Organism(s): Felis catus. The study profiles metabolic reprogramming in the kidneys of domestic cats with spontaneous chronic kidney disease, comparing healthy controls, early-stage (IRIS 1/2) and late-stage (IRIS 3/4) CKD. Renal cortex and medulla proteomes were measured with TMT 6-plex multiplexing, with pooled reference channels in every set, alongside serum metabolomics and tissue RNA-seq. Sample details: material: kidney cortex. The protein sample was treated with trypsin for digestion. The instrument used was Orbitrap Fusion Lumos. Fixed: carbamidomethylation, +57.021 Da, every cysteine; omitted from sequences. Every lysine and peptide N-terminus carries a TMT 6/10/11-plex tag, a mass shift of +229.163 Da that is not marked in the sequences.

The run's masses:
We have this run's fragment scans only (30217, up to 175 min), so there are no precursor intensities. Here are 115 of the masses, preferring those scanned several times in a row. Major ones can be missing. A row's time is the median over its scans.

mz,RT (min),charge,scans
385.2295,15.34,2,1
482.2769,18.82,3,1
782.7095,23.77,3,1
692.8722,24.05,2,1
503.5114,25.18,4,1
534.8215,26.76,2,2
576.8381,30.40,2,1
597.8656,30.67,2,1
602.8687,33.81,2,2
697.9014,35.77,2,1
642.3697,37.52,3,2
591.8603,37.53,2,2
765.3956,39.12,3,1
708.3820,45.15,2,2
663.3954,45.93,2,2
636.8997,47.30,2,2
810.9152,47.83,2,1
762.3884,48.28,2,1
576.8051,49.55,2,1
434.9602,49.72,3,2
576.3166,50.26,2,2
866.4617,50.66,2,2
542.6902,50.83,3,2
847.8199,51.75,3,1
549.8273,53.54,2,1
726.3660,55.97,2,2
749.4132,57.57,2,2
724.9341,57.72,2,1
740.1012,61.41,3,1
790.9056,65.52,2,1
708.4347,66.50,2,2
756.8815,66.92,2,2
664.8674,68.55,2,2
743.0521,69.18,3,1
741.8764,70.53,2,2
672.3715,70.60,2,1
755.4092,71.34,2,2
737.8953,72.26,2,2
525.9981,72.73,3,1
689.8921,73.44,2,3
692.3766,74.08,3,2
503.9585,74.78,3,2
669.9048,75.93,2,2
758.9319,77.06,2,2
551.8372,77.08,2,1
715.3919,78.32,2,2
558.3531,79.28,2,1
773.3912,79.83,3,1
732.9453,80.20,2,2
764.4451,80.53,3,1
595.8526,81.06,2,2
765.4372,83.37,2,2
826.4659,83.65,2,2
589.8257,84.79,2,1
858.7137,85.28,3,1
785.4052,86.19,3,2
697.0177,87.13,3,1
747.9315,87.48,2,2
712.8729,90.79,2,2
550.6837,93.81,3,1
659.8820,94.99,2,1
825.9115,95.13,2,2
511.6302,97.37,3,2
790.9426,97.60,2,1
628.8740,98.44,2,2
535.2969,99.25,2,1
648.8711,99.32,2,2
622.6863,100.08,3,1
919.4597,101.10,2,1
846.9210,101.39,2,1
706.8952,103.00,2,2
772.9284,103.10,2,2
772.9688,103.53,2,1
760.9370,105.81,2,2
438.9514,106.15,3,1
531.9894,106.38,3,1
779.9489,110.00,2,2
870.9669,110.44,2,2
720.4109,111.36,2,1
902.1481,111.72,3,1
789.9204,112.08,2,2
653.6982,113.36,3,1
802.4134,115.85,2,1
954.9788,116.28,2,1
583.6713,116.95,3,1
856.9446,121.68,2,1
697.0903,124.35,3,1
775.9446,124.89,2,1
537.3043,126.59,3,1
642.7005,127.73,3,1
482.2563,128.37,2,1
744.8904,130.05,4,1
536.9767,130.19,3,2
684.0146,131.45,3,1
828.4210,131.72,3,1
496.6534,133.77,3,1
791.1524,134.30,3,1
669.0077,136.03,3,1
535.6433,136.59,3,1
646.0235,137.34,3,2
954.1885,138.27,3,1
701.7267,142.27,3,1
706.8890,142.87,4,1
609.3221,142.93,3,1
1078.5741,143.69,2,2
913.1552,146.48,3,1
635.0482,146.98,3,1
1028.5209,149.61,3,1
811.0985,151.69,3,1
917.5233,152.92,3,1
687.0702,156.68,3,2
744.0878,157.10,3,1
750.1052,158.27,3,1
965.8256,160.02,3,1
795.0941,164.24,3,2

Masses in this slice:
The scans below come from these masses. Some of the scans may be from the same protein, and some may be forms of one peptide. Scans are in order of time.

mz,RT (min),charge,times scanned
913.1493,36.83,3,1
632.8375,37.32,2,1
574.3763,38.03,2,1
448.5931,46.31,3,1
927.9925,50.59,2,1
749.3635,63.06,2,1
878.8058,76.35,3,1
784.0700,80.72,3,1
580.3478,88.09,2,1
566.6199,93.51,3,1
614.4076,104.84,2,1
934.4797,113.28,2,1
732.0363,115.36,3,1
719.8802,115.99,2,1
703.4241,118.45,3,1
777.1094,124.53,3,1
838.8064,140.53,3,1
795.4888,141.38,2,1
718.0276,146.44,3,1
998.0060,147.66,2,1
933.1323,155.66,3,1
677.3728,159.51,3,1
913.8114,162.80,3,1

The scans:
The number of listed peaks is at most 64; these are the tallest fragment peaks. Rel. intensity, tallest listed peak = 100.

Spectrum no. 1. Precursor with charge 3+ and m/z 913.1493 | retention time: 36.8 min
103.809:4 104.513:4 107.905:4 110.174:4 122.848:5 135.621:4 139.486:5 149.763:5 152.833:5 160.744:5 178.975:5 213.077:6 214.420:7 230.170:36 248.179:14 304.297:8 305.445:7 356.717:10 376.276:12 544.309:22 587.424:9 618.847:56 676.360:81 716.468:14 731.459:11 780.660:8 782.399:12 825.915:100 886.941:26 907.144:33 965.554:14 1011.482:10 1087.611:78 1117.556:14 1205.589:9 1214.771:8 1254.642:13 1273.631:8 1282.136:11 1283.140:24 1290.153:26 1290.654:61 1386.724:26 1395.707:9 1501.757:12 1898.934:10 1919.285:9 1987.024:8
Fragment matches:
m/z 230.17: cleaved tag
m/z 376.28: y1
m/z 544.31: b5 2+
m/z 587.42: b1
m/z 618.85: y8 2+
m/z 676.36: y9 2+
m/z 716.47: b2
m/z 731.46: y4
m/z 782.40: y11 2+
m/z 825.92: y12 2+
m/z 886.94: b11 2+
m/z 907.14: precursor-H2O 3+
m/z 965.55: y6
m/z 1011.48: y15 2+
m/z 1087.61: b5
m/z 1117.56: b15 2+
m/z 1386.72: b8
m/z 1501.76: b9
Leading candidate: KEQQDSPDDRDSFLNQK, almost certain, 99%

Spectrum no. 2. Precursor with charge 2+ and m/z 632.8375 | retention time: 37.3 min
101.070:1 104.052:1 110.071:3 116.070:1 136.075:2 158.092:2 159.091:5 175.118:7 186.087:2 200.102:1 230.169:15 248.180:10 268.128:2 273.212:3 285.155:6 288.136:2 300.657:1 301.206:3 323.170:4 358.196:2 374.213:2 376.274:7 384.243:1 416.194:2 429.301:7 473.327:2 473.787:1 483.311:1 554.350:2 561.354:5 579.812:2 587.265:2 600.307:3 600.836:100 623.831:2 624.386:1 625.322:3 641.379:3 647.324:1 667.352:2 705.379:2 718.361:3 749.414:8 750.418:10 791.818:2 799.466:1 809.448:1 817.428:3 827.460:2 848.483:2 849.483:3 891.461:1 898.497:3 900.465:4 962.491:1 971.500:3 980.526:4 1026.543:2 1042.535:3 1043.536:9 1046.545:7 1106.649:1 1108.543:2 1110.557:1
Fragment matches:
m/z 101.07: immonium Q
m/z 104.05: immonium M
m/z 158.09: y1-NH3
m/z 159.09: immonium W
m/z 175.12: y1
m/z 230.17: cleaved tag
m/z 273.21: a1
m/z 301.21: b1
m/z 374.21: y3
m/z 384.24: b2-CH4SO
m/z 483.31: b3-CH4SO
m/z 554.35: b4-CH4SO
m/z 600.84: precursor-CH4SO 2+
m/z 623.83: precursor-H2O 2+
m/z 641.38: b5-CH4SO
m/z 647.32: y5
m/z 705.38: b5
m/z 718.36: y6
m/z 817.43: y7
m/z 827.46: b6-CH4SO
m/z 891.46: b6
m/z 898.50: b7-CH4SO
m/z 900.47: y8-CH4SO
m/z 962.49: b7
Leading candidate: AM(ox)VASWAQR, highly likely, 90%

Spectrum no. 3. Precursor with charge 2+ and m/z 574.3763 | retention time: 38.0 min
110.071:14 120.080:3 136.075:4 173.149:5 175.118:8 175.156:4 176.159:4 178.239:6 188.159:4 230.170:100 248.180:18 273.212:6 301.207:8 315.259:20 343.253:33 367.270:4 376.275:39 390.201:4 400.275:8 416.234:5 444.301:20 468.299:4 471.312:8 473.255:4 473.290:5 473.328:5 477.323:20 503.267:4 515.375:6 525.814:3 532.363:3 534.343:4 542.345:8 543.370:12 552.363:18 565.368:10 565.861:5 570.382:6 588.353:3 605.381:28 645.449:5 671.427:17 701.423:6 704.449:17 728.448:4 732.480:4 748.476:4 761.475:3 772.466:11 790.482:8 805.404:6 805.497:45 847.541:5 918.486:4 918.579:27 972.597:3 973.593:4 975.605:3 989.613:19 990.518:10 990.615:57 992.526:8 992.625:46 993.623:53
Fragment matches:
m/z 230.17: cleaved tag
m/z 273.21: a1
m/z 301.21: b1
m/z 376.28: y1
m/z 400.28: b2
m/z 477.32: y2
m/z 565.37: precursor-H2O 2+
m/z 565.86: precursor-NH3 2+
m/z 671.43: b5
m/z 748.48: y5
m/z 847.54: y6
Leading candidate: AVGTITK, about even, 40% / AVLTGTK, less likely, 20%
Another sequence also explains some of the peaks.

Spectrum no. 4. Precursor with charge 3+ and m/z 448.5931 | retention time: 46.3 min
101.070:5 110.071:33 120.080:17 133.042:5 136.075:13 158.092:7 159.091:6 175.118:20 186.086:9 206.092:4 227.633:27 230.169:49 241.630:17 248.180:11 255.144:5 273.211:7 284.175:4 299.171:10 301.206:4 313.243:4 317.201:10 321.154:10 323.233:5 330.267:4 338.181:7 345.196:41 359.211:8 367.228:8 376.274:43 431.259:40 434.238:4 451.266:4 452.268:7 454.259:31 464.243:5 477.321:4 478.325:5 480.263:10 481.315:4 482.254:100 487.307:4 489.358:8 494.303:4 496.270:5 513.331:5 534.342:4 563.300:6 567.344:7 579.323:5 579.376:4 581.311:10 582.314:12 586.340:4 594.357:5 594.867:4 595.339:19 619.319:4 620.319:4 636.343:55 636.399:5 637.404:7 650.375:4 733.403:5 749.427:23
Fragment matches:
m/z 101.07: immonium Q
m/z 110.07: immonium H
m/z 136.08: immonium Y
m/z 158.09: y1-NH3
m/z 175.12: y1
m/z 186.09: GQ internal
m/z 230.17: cleaved tag
m/z 241.63: b2 2+
m/z 299.17: IGQ internal
m/z 317.20: a1
m/z 321.15: y2-NH3
m/z 338.18: y2
m/z 345.20: b1
m/z 434.24: y3-NH3
m/z 451.27: y3
m/z 454.26: a2
m/z 464.24: b2-H2O
m/z 482.25: b2
m/z 567.34: a3
m/z 579.32: y4
m/z 595.34: b3
m/z 619.32: y5-NH3
m/z 636.34: y5
m/z 749.43: y6
Leading candidate: DHLIGQLYR, almost certain, 99%

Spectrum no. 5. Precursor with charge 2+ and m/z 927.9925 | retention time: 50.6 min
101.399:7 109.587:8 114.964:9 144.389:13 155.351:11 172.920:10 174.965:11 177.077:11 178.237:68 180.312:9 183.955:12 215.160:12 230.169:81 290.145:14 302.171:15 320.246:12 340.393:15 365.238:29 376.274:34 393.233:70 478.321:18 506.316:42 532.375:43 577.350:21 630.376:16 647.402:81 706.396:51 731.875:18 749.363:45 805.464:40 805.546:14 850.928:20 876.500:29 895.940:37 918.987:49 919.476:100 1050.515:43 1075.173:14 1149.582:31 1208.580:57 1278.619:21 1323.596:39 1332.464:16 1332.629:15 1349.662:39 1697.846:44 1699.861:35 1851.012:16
Fragment matches:
m/z 230.17: cleaved tag
m/z 365.24: a1
m/z 376.27: y1
m/z 393.23: b1
m/z 478.32: a2
m/z 506.32: b2
m/z 532.38: y2
m/z 577.35: b3
m/z 630.38: y3-NH3
m/z 647.40: y3
m/z 706.40: b4
m/z 731.88: y11 2+
m/z 805.46: b5
m/z 876.50: b6
m/z 918.99: precursor-H2O 2+
m/z 919.48: precursor-NH3 2+
m/z 1050.52: y7
m/z 1149.58: y8
m/z 1208.58: b9
m/z 1278.62: y9
m/z 1323.60: b10
m/z 1332.63: y10-NH3
m/z 1349.66: y10
Leading candidate: YLAEVACGDDRK, almost certain, 99%

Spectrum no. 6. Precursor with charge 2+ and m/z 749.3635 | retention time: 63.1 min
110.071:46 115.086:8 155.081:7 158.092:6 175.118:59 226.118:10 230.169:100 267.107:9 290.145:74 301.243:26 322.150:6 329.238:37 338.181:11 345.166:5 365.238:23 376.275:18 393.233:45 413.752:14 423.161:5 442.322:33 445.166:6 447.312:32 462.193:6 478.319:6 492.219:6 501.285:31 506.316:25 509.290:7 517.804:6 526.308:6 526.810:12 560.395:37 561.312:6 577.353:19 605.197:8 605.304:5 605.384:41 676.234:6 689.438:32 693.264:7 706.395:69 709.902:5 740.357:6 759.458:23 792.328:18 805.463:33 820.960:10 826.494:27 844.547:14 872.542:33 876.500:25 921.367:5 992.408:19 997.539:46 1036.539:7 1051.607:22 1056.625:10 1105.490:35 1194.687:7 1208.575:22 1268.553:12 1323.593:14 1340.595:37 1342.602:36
Relative to scan 5, this peptide measures about 357.26 Da lighter. The peaks in common include scan 5's b1, b2, b3, b4, b5, b6 and b9. Shifted by that mass: that scan's y2 to 175.12 (y1 here), y3 to 290.15 (y2 here), y7 to 693.26 (y6 here), y8 to 792.33 (y7 here), y9 to 921.37 (y8 here).
Fragment matches:
m/z 158.09: y1-NH3
m/z 175.12: y1
m/z 230.17: cleaved tag
m/z 290.15: y2
m/z 365.24: a1
m/z 393.23: b1
m/z 445.17: y4-NH3
m/z 462.19: y4
m/z 478.32: a2
m/z 506.32: b2
m/z 577.35: b3
m/z 605.20: y5-NH3
m/z 676.23: y6-NH3
m/z 693.26: y6
m/z 706.40: b4
m/z 740.36: precursor-H2O 2+
m/z 792.33: y7
m/z 805.46: b5
m/z 876.50: b6
m/z 921.37: y8
m/z 992.41: y9
m/z 1036.54: b7
m/z 1105.49: y10
m/z 1208.58: b9
Leading candidate: YLAEVACGDDR, almost certain, 99%

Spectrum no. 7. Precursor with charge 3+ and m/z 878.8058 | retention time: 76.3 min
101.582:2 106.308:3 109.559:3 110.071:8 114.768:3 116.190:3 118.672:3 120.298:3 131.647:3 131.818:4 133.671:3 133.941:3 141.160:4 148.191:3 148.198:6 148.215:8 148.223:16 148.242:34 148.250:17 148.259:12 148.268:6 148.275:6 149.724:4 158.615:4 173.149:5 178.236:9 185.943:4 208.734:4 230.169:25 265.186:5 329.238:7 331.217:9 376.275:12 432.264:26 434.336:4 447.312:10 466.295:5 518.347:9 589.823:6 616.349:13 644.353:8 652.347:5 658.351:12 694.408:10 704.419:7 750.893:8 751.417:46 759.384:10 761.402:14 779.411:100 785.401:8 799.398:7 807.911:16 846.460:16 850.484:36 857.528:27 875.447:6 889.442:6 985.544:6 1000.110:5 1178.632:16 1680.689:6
Fragment matches:
m/z 110.07: immonium H
m/z 230.17: cleaved tag
m/z 329.24: b1
m/z 376.28: y1
m/z 447.31: y2
m/z 466.30: b2
m/z 518.35: y3
m/z 589.82: b9 2+
m/z 658.35: b10 2+
m/z 694.41: b4
m/z 750.89: b12 2+
m/z 799.40: b13-NH3 2+
m/z 807.91: b13 2+
m/z 857.53: y6
m/z 889.44: b14 2+
m/z 1178.63: b9
Leading candidate: VHLDIQGGEHANNYPEIAAK, almost certain, 99%

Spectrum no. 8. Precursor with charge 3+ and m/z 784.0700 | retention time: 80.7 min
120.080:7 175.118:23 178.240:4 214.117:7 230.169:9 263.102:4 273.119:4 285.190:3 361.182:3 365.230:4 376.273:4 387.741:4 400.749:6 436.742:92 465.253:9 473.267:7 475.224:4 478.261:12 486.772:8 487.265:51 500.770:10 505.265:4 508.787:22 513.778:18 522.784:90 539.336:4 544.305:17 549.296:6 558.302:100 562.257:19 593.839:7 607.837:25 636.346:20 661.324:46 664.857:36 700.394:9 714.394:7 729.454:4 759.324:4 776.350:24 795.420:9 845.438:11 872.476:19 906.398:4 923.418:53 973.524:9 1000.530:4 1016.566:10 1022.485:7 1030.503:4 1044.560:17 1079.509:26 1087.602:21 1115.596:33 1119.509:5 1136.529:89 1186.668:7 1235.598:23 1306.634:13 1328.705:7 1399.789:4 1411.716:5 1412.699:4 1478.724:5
Fragment matches:
m/z 120.08: immonium F
m/z 175.12: y1
m/z 214.12: GGV internal
m/z 230.17: cleaved tag
m/z 263.10: FD internal
m/z 273.12: y2-NH3
m/z 361.18: y3
m/z 436.74: b7 2+
m/z 475.22: y4
m/z 478.26: b8-H2O 2+
m/z 487.27: b8 2+
m/z 513.78: b9-H2O 2+
m/z 522.78: b9 2+
m/z 549.30: b10-H2O 2+
m/z 558.30: b10 2+
m/z 562.26: y5
m/z 607.84: b11 2+
m/z 636.35: b12 2+
m/z 661.32: y6
m/z 664.86: b13 2+
m/z 714.39: b14 2+
m/z 759.32: y7-NH3
m/z 776.35: y7
m/z 845.44: b16 2+
m/z 872.48: b7
m/z 906.40: y8-NH3
m/z 923.42: y8
m/z 973.52: b8
m/z 1016.57: a9
m/z 1022.49: y9
m/z 1044.56: b9
m/z 1079.51: y10
m/z 1087.60: a10
m/z 1115.60: b10
m/z 1119.51: y11-NH3
m/z 1136.53: y11
m/z 1235.60: y12
m/z 1306.63: y13
m/z 1328.71: b13
m/z 1478.72: y15
Leading candidate: RGTGGVDTAAVGGVFDVSNADR, almost certain, 99%

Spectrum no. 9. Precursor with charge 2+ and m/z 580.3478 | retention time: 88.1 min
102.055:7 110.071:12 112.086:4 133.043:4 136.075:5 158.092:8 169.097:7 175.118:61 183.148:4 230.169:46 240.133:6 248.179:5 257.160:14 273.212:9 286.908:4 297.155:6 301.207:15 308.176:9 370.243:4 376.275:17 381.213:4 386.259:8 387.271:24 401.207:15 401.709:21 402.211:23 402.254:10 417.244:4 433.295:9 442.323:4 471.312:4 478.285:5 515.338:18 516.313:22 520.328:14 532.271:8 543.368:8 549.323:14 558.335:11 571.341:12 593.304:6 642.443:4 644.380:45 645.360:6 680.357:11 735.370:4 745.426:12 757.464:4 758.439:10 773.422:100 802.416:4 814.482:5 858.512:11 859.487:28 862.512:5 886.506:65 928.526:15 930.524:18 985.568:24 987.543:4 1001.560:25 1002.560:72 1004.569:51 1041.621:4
Fragment matches:
m/z 102.06: immonium E
m/z 112.09: immonium R-NH3
m/z 158.09: y1-NH3
m/z 175.12: y1
m/z 230.17: cleaved tag
m/z 257.16: y2-NH3
m/z 273.21: a1
m/z 301.21: b1
m/z 370.24: y3-NH3
m/z 387.27: y3
m/z 402.25: b2
m/z 515.34: b3
m/z 516.31: y4
m/z 571.34: precursor-H2O 2+
m/z 644.38: b4
m/z 645.36: y5
m/z 745.43: a5
m/z 758.44: y6
m/z 773.42: b5
m/z 858.51: a6
m/z 859.49: y7
m/z 886.51: b6
m/z 985.57: b7
Leading candidate: ATLEELVR, almost certain, 99%

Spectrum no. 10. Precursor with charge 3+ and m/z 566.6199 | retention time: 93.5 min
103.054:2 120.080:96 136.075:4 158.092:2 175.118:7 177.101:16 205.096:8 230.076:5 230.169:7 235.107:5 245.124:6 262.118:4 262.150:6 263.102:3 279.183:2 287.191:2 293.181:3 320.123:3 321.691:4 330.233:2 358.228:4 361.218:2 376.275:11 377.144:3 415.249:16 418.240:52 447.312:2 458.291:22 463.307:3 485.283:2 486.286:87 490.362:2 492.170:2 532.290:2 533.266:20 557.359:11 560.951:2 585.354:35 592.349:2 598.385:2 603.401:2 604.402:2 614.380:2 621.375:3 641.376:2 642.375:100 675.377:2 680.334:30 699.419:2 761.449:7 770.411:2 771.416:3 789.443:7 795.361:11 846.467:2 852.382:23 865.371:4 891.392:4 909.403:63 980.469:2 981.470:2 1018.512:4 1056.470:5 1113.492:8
Fragment matches:
m/z 120.08: immonium F
m/z 158.09: y1-NH3
m/z 175.12: y1
m/z 177.10: GF-CO internal
m/z 205.10: GF internal
m/z 230.08: GGD internal
m/z 230.17: cleaved tag
m/z 235.11: DF-CO internal
m/z 245.12: y2-NH3
m/z 262.12: GFG internal
m/z 262.15: y2
m/z 263.10: DF internal
m/z 287.19: b1
m/z 320.12: GDF internal
m/z 330.23: a2
m/z 358.23: b2
m/z 361.22: y3
m/z 377.14: FGGD internal
m/z 415.25: b3
m/z 418.24: y4
m/z 458.29: a4
m/z 486.29: b4
m/z 533.27: y5
m/z 557.36: a5
m/z 585.35: b5
m/z 614.38: a6
m/z 642.38: b6
m/z 680.33: y6
m/z 761.45: a7
m/z 789.44: b7
m/z 795.36: y7
m/z 846.47: b8
m/z 852.38: y8
m/z 891.39: y9-H2O
m/z 909.40: y9
m/z 1018.51: b10
m/z 1056.47: y10
m/z 1113.49: y11
Leading candidate: GAGAVGFGGDFDGVSR, almost certain, 99%

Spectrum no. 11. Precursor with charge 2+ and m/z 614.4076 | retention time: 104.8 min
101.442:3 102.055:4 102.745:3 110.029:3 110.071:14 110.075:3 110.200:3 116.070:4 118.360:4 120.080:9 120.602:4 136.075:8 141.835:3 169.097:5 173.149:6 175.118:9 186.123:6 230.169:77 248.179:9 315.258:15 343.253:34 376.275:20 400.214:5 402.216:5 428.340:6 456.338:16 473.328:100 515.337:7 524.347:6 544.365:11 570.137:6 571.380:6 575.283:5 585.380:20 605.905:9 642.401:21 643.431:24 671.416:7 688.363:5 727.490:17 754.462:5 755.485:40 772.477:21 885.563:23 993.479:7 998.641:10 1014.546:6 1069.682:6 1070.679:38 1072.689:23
Fragment matches:
m/z 102.06: immonium E
m/z 230.17: cleaved tag
m/z 315.26: a1
m/z 343.25: b1
m/z 376.28: y1
m/z 428.34: a2
m/z 456.34: b2
m/z 473.33: y2
m/z 585.38: b3
m/z 642.40: b4
m/z 643.43: y4
m/z 727.49: a5
m/z 754.46: y5-H2O
m/z 755.49: b5
m/z 772.48: y5
m/z 885.56: y6
Leading candidate: LIEGLPK, almost certain, 98%

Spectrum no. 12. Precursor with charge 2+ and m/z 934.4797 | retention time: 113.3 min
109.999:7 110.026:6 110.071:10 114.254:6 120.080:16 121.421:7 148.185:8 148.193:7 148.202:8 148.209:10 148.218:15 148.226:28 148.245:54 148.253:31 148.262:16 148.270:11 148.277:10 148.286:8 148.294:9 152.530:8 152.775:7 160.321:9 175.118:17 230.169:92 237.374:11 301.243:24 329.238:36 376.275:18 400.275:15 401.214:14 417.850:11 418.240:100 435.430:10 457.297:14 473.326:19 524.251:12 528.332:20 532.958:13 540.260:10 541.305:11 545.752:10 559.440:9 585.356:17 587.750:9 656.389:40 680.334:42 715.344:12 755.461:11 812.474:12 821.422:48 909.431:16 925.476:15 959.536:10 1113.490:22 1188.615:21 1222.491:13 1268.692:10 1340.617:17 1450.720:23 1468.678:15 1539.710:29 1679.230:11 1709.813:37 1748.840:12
Compared with scan 10, this peptide measures about 170.11 Da heavier. Shared peaks include that scan's y1, y4, y6 and y11. Moved by the same mass: scan 10's b1 to 457.30 (b3 here), b2 to 528.33 (b4 here), b3 to 585.36 (b5 here), b4 to 656.39 (b6 here), b5 to 755.46 (b7 here).
Fragment matches:
m/z 120.08: immonium F
m/z 175.12: y1
m/z 230.17: cleaved tag
m/z 301.24: a1
m/z 329.24: b1
m/z 400.28: b2
m/z 401.21: y4-NH3
m/z 418.24: y4
m/z 457.30: b3
m/z 528.33: b4
m/z 585.36: b5
m/z 656.39: b6
m/z 680.33: y6
m/z 755.46: b7
m/z 812.47: b8
m/z 925.48: precursor-H2O 2+
m/z 959.54: b9
m/z 1113.49: y11
m/z 1188.62: b12
m/z 1340.62: y14
m/z 1450.72: b14
m/z 1468.68: y16
m/z 1539.71: y17
Leading candidate: VAGAGAVGFGGDFDGVSR, almost certain, 99%

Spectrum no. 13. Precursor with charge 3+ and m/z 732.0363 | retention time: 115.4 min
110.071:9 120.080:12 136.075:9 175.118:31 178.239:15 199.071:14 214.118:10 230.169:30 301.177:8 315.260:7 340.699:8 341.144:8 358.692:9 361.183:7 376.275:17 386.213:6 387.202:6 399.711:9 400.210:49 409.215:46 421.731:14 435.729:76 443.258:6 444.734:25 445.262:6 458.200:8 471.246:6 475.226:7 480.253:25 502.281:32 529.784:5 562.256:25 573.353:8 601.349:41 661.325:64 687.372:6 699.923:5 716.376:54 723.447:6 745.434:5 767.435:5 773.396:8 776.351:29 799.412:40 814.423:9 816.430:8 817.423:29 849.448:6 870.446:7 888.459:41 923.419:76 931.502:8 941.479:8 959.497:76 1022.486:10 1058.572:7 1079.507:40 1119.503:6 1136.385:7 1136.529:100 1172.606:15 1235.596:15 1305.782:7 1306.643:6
Compared with scan 8, the neutral mass is about 156.10 Da lighter. Recurring here: scan 8's y6, y7, y8, y9, y10, y11, y12 and y13. Shifted by that mass: that scan's b7 to 716.38 (b6 here), b8 to 817.42 (b7 here), b9 to 888.46 (b8 here), b10 to 959.50 (b9 here), b13 to 1172.61 (b12 here).
Fragment matches:
m/z 120.08: immonium F
m/z 175.12: y1
m/z 214.12: GGV internal
m/z 230.17: cleaved tag
m/z 361.18: y3
m/z 445.26: b3
m/z 458.20: y4-NH3
m/z 475.23: y4
m/z 502.28: b4
m/z 562.26: y5
m/z 573.35: a5
m/z 601.35: b5
m/z 661.33: y6
m/z 716.38: b6
m/z 776.35: y7
m/z 799.41: b7-H2O
m/z 817.42: b7
m/z 870.45: b8-H2O
m/z 888.46: b8
m/z 923.42: y8
m/z 931.50: a9
m/z 941.48: b9-H2O
m/z 959.50: b9
m/z 1022.49: y9
m/z 1058.57: b10
m/z 1079.51: y10
m/z 1119.50: y11-NH3
m/z 1136.53: y11
m/z 1172.61: b12
m/z 1235.60: y12
m/z 1306.64: y13
Leading candidate: GTGGVDTAAVGGVFDVSNADR, almost certain, 99%

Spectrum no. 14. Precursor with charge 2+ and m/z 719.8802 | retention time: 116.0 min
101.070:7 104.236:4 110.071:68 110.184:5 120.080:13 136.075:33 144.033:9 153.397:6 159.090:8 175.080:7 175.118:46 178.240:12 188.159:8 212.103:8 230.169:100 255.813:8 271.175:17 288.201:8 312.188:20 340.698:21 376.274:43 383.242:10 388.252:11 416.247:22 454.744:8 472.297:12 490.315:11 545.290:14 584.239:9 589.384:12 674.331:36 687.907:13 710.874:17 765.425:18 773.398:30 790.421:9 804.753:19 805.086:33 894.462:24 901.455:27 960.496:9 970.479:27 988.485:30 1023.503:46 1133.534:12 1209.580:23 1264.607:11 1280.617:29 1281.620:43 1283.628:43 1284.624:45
Fragment matches:
m/z 101.07: immonium Q
m/z 136.08: immonium Y
m/z 159.09: immonium W
m/z 175.12: y1
m/z 230.17: cleaved tag
m/z 271.18: y2-NH3
m/z 288.20: y2
m/z 388.25: a1
m/z 416.25: b1
m/z 545.29: b2
m/z 674.33: b3
m/z 710.87: precursor-H2O 2+
m/z 765.43: y6
m/z 773.40: b4
m/z 894.46: y7
m/z 901.46: b5
m/z 960.50: a6
m/z 970.48: b6-H2O
m/z 988.49: b6
m/z 1023.50: y8
m/z 1133.53: b7-H2O
Leading candidate: WEEVQSYIR, almost certain, 99%

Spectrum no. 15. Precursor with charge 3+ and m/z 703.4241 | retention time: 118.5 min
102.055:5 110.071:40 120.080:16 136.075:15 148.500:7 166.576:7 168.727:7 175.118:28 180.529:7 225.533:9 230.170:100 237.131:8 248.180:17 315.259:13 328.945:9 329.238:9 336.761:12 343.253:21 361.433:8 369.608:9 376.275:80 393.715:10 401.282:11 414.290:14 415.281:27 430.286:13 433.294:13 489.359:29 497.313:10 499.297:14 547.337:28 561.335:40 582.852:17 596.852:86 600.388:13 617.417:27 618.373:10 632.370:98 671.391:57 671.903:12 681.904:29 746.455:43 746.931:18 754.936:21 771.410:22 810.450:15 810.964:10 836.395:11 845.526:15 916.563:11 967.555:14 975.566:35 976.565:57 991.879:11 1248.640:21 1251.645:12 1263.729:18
Fragment matches:
m/z 102.06: immonium E
m/z 136.08: immonium Y
m/z 230.17: cleaved tag
m/z 315.26: a1
m/z 343.25: b1
m/z 376.28: y1
m/z 415.28: b3 2+
m/z 489.36: y2
m/z 561.34: b5 2+
m/z 596.85: b6 2+
m/z 600.39: y3-NH3
m/z 617.42: y3
m/z 632.37: b7 2+
m/z 681.90: b8 2+
m/z 746.46: y4
m/z 810.45: b10 2+
m/z 845.53: y5
m/z 916.56: y6
m/z 1263.73: b7
Leading candidate: LKEYEAAVEQLK, almost certain, 99%

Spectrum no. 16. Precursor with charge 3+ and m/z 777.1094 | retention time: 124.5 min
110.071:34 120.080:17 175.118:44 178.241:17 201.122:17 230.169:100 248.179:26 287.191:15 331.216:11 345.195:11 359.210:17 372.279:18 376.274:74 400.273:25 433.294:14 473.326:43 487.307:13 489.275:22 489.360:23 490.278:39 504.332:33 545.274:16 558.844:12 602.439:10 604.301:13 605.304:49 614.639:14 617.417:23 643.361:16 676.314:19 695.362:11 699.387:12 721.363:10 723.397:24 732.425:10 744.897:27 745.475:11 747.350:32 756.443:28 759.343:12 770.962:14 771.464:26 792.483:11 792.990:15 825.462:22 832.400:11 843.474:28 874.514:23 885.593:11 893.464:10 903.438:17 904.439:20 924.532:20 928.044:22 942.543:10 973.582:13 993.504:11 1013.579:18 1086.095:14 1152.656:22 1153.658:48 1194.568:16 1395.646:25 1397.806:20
Fragment matches:
m/z 230.17: cleaved tag
m/z 331.22: a1
m/z 359.21: b1
m/z 376.27: y1
m/z 504.33: y2
m/z 617.42: y3
m/z 643.36: b4
m/z 745.48: y4
m/z 756.44: b5
m/z 825.46: b6-H2O
m/z 843.47: b6
m/z 874.51: y5
m/z 924.53: b7-H2O
m/z 942.54: b7
m/z 973.58: y6
m/z 1013.58: b8
Leading candidate: EINGISVANQTVEQLQK, almost certain, 99%

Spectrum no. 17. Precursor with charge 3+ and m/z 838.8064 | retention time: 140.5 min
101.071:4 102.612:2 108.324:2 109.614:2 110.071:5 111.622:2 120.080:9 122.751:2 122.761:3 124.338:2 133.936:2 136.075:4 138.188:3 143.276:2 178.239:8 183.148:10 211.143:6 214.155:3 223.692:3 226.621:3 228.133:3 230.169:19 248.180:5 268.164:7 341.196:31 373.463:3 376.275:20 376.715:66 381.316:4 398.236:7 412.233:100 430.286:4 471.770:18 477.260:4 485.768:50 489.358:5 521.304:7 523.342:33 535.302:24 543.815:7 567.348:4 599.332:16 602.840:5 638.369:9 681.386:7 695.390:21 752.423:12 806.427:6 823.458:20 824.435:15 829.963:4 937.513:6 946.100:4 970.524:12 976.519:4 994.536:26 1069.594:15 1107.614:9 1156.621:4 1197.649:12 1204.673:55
Fragment matches:
m/z 101.07: immonium Q
m/z 110.07: immonium H
m/z 120.08: immonium F
m/z 183.15: IP-CO internal
m/z 211.14: IP internal
m/z 228.13: VQ internal
m/z 230.17: cleaved tag
m/z 268.16: PIG internal
m/z 341.20: b4 2+
m/z 376.28: y1
m/z 376.72: b5 2+
m/z 412.23: b6 2+
m/z 430.29: b2
m/z 485.77: b7 2+
m/z 523.34: y2
m/z 535.30: b8 2+
m/z 567.35: b3
m/z 599.33: b9 2+
m/z 602.84: y9 2+
m/z 638.37: y3
m/z 681.39: b4
m/z 695.39: y4
m/z 752.42: b5
m/z 806.43: b6-NH3
m/z 823.46: b6
m/z 824.44: y5
m/z 937.51: y6
m/z 970.52: b7
m/z 976.52: y7-H2O
m/z 994.54: y7
m/z 1069.59: b8
m/z 1107.61: y8
m/z 1197.65: b9
m/z 1204.67: y9
Leading candidate: LSHNAAFVQIPIGLEGDFK, almost certain, 99%

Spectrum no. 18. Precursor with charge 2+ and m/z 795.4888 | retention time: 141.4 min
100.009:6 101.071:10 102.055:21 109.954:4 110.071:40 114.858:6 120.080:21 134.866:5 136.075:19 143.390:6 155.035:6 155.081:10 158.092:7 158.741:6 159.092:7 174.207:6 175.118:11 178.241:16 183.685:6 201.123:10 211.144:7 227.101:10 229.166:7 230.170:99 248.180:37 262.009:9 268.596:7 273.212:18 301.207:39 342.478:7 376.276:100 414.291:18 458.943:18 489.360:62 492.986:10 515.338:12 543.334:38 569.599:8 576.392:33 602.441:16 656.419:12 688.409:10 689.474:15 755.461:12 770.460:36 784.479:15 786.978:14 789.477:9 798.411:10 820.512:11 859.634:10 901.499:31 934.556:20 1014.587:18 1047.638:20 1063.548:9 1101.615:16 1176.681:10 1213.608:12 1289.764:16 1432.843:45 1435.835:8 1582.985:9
Fragment matches:
m/z 102.06: immonium E
m/z 201.12: IS internal
m/z 230.17: cleaved tag
m/z 273.21: a1
m/z 301.21: b1
m/z 376.28: y1
m/z 414.29: b2
m/z 489.36: y2
m/z 515.34: a3
m/z 543.33: b3
m/z 576.39: y3
m/z 656.42: b4
m/z 689.47: y4
m/z 770.46: b5
m/z 786.98: precursor-NH3 2+
m/z 820.51: y5
m/z 901.50: b6
m/z 934.56: y6
m/z 1014.59: b7
m/z 1047.64: y7
m/z 1101.62: b8
m/z 1176.68: y8
m/z 1289.76: y9
Leading candidate: ALELNMISLK, almost certain, 99%

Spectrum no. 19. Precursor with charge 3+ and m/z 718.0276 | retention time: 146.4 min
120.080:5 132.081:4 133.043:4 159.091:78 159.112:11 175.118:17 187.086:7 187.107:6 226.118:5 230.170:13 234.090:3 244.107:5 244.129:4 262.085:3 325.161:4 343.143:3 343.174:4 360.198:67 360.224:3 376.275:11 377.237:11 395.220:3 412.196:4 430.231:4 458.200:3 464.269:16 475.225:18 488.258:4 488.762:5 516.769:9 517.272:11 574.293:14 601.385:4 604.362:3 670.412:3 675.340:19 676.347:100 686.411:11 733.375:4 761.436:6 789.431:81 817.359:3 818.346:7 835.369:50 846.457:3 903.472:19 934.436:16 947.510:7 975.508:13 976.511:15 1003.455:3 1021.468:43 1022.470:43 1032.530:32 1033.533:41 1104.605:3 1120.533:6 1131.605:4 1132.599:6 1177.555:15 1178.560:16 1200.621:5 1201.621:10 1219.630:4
Fragment matches:
m/z 120.08: immonium F
m/z 133.04: immonium C(cam)
m/z 159.09: immonium W
m/z 159.11: VS-CO internal
m/z 175.12: y1
m/z 187.11: VS internal
m/z 226.12: GVS-H2O internal
m/z 230.17: cleaved tag
m/z 234.09: CT-CO internal
m/z 244.11: WG internal
m/z 244.13: GVS internal
m/z 262.09: CT internal
m/z 343.17: y3-NH3
m/z 360.20: y3
m/z 377.24: b1
m/z 458.20: y4-NH3
m/z 464.27: b2
m/z 475.23: y4
m/z 574.29: y5
m/z 675.34: y6
m/z 676.35: b4
m/z 761.44: a5
m/z 789.43: b5
m/z 817.36: y7-H2O
m/z 818.35: y7-NH3
m/z 835.37: y7
m/z 934.44: y8
m/z 947.51: a6
m/z 975.51: b6
m/z 976.51: b6 iso1
m/z 1003.46: y9-H2O
m/z 1021.47: y9
m/z 1022.47: y9 iso1
m/z 1032.53: b7
m/z 1033.53: b7 iso1
m/z 1120.53: y10
m/z 1131.61: b8
m/z 1177.56: y11
m/z 1178.56: y11 iso1
m/z 1200.62: b9-H2O
Leading candidate: FSPDLWGVSVCTVDGQR, almost certain, 99%

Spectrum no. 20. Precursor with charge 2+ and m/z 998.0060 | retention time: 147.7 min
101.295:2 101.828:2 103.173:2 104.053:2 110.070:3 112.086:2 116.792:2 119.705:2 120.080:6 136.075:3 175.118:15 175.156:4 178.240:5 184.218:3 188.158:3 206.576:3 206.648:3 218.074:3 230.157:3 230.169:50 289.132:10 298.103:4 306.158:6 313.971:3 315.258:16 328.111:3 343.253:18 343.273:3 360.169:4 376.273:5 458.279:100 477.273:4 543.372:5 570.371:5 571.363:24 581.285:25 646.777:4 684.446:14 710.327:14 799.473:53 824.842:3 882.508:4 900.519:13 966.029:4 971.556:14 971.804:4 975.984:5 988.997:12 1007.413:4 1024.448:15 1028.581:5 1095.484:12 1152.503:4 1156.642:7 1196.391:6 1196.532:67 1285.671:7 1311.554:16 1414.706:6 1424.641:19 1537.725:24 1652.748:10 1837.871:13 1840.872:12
Fragment matches:
m/z 104.05: immonium M
m/z 112.09: immonium R-NH3
m/z 120.08: immonium F
m/z 175.12: y1
m/z 230.17: cleaved tag
m/z 289.13: y2-NH3
m/z 306.16: y2
m/z 315.26: a1
m/z 343.25: b1
m/z 360.17: y3-NH3
m/z 458.28: b2
m/z 543.37: a3
m/z 571.36: b3
m/z 581.29: y5
m/z 684.45: b4
m/z 710.33: y6
m/z 799.47: b5
m/z 882.51: b6-H2O
m/z 900.52: b6
m/z 971.56: b7
m/z 989.00: precursor-H2O 2+
m/z 1007.41: y9-NH3
m/z 1024.45: y9
m/z 1028.58: b8
m/z 1095.48: y10
m/z 1156.64: b9
m/z 1196.53: y11
m/z 1285.67: b10
m/z 1311.55: y12
m/z 1424.64: y13
m/z 1537.73: y14
m/z 1652.75: y15
Leading candidate: LDILDTAGQEEFGAMR, almost certain, 99%

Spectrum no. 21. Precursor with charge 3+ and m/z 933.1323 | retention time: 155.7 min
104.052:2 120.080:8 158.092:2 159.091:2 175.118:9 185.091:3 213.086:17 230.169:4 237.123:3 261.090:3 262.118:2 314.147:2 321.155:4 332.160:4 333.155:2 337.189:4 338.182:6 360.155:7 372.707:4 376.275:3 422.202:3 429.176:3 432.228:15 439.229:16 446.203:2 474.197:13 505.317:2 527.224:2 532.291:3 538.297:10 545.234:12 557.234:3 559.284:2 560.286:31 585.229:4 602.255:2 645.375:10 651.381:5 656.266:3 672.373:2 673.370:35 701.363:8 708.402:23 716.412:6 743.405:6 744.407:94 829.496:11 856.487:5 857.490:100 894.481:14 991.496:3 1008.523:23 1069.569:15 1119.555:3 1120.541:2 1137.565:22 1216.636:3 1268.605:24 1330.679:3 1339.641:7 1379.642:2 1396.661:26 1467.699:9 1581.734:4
Fragment matches:
m/z 104.05: immonium M
m/z 120.08: immonium F
m/z 158.09: y1-NH3
m/z 159.09: immonium W
m/z 175.12: y1
m/z 185.09: PD-CO internal
m/z 213.09: PD internal
m/z 230.17: cleaved tag
m/z 261.09: ME internal
m/z 262.12: FN internal
m/z 314.15: NAGA internal
m/z 321.16: y2-NH3
m/z 333.16: FNA internal
m/z 338.18: y2
m/z 360.16: PDF internal
m/z 422.20: y3-NH3
m/z 432.23: b2
m/z 439.23: y3
m/z 474.20: PDFN internal
m/z 532.29: a3
m/z 538.30: y4
m/z 545.23: PDFNA internal
m/z 560.29: b3
m/z 602.26: PDFNAG internal
m/z 645.38: a4
m/z 651.38: y5
m/z 673.37: b4
m/z 708.40: y6
m/z 716.41: a5
m/z 744.41: b5
m/z 829.50: a6
m/z 857.49: b6
m/z 894.48: y7
m/z 991.50: y8-NH3
m/z 1008.52: y8
m/z 1069.57: b8
m/z 1119.56: y20 2+
m/z 1120.54: y9-NH3
m/z 1137.57: y9
m/z 1216.64: b9
m/z 1268.61: y10
m/z 1330.68: b10
m/z 1339.64: y11
m/z 1379.64: y12-NH3
m/z 1396.66: y12
m/z 1467.70: y13
m/z 1581.73: y14
Leading candidate: SDQIALPDFNAGAMENWGLVTYR, almost certain, 99%

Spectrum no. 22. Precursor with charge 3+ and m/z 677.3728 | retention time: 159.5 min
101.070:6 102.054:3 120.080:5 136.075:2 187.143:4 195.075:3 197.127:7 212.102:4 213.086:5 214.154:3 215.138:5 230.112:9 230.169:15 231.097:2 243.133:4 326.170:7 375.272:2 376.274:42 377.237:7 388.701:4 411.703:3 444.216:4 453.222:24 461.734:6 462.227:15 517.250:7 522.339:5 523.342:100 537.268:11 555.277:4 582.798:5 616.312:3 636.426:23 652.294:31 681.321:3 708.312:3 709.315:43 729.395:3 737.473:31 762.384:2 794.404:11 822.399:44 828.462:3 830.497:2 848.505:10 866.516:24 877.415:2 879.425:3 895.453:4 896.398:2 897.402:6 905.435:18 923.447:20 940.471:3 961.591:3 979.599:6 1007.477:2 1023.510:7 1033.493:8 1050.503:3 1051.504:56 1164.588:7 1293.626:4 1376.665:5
Fragment matches:
m/z 101.07: immonium Q
m/z 102.05: immonium E
m/z 120.08: immonium F
m/z 187.14: LT-CO internal
m/z 197.13: LT-H2O internal
m/z 212.10: TQ-H2O internal
m/z 213.09: ET-H2O internal
m/z 215.14: LT internal
m/z 230.11: TQ internal
m/z 230.17: cleaved tag
m/z 231.10: ET internal
m/z 243.13: IE internal
m/z 376.27: y1
m/z 377.24: b1
m/z 523.34: y2
m/z 537.27: b2
m/z 636.43: y3
m/z 652.29: b3
m/z 681.32: a4
m/z 709.32: b4
m/z 737.47: y4
m/z 794.40: a5
m/z 822.40: b5
m/z 848.51: y5-H2O
m/z 866.52: y5
m/z 895.45: a6
m/z 905.44: b6-H2O
m/z 923.45: b6
m/z 961.59: y6-H2O
m/z 979.60: y6
m/z 1023.51: a7
m/z 1033.49: b7-H2O
m/z 1051.50: b7
m/z 1164.59: b8
m/z 1293.63: b9
m/z 1376.67: b10-H2O
Leading candidate: FCN(deam)GLTQIETLFK, almost certain, 99%

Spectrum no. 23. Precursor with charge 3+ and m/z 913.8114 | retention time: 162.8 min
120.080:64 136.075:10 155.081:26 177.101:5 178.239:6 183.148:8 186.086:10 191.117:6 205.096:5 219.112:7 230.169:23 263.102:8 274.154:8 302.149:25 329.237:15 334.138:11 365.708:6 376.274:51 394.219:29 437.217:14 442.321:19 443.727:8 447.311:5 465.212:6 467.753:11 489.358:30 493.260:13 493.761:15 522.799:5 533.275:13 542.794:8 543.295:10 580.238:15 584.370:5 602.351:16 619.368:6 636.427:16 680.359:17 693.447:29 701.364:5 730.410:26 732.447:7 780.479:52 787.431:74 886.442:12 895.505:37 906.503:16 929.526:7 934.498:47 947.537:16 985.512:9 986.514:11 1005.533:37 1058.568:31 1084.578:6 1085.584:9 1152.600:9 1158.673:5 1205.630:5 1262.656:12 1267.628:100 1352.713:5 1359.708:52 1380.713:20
Fragment matches:
m/z 120.08: immonium F
m/z 136.08: immonium Y
m/z 155.08: PG internal
m/z 177.10: GF-CO internal
m/z 186.09: QG internal
m/z 191.12: FA-CO internal
m/z 205.10: GF internal
m/z 219.11: FA internal
m/z 230.17: cleaved tag
m/z 263.10: FD internal
m/z 302.15: PGF internal
m/z 329.24: b1
m/z 334.14: AFD internal
m/z 376.27: y1
m/z 442.32: b2
m/z 465.21: PGFY internal
m/z 489.36: y2
m/z 580.24: PGFYD internal
m/z 602.35: b3
m/z 636.43: y3
m/z 680.36: y10 2+
m/z 693.45: y4
m/z 730.41: b4
m/z 780.48: y5
m/z 787.43: b5
m/z 895.51: y6
m/z 906.50: a6
m/z 934.50: b6
m/z 1005.53: b7
m/z 1058.57: y7
m/z 1152.60: b8
m/z 1205.63: y8
m/z 1262.66: y9
m/z 1267.63: b9
m/z 1352.71: a10
m/z 1359.71: y10
m/z 1380.71: b10
Leading candidate: VLCQGFAFDIPGFYDSGFLK, almost certain, 99%

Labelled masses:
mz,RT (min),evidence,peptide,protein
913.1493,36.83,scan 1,KEQQDSPDDRDSFLNQK,SERPINF2
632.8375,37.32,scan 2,AM(ox)VASWAQR,NQO2
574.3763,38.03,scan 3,AVGTITK (only a guess),-
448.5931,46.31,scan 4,DHLIGQLYR,HIP1
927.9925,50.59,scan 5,YLAEVACGDDRK,YWHAB
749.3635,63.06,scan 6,YLAEVACGDDR,YWHAB
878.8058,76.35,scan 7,VHLDIQGGEHANNYPEIAAK,TMED4
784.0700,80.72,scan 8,RGTGGVDTAAVGGVFDVSNADR,CKB
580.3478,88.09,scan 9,ATLEELVR,HARS1
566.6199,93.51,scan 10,GAGAVGFGGDFDGVSR,DPEP1
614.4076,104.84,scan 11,LIEGLPK,MRPL37
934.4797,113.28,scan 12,VAGAGAVGFGGDFDGVSR,DPEP1
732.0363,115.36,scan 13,GTGGVDTAAVGGVFDVSNADR,CKB
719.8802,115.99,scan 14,WEEVQSYIR,KTN1
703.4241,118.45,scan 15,LKEYEAAVEQLK,ATAD3A
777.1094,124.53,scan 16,EINGISVANQTVEQLQK,CASK
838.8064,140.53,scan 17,LSHNAAFVQIPIGLEGDFK,GFM1
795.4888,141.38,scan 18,ALELNMISLK,PSAT1
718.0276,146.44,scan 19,FSPDLWGVSVCTVDGQR,GLS
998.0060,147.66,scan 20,LDILDTAGQEEFGAMR,RRAS
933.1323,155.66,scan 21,SDQIALPDFNAGAMENWGLVTYR,ANPEP
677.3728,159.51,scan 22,FCN(deam)GLTQIETLFK,CKB
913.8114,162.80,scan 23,VLCQGFAFDIPGFYDSGFLK,NQO2

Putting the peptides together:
- Scans 2 and 23: 2 peptides of N-ribosyldihydronicotinamide:quinone dehydrogenase 2 (NQO2, A0ABI7XSZ0). These scans cover residues 120-139 and 203-211 of its 231 residues.
- Scans 5 and 6: 2 peptides of 14-3-3 protein theta (YWHAB, A0ABI7VTP6). These scans cover residues 161-172 of its 278 residues.
- Scans 8, 13 and 22: 3 peptides of Creatine kinase B-type (CKB, A0ABI7XBY7). These scans cover residues 336-348 and 403-424 of its 464 residues.
- Scans 10 and 12: 2 peptides of Dipeptidase (DPEP1, A0ABI7VQ74). These scans cover residues 348-365 of its 465 residues.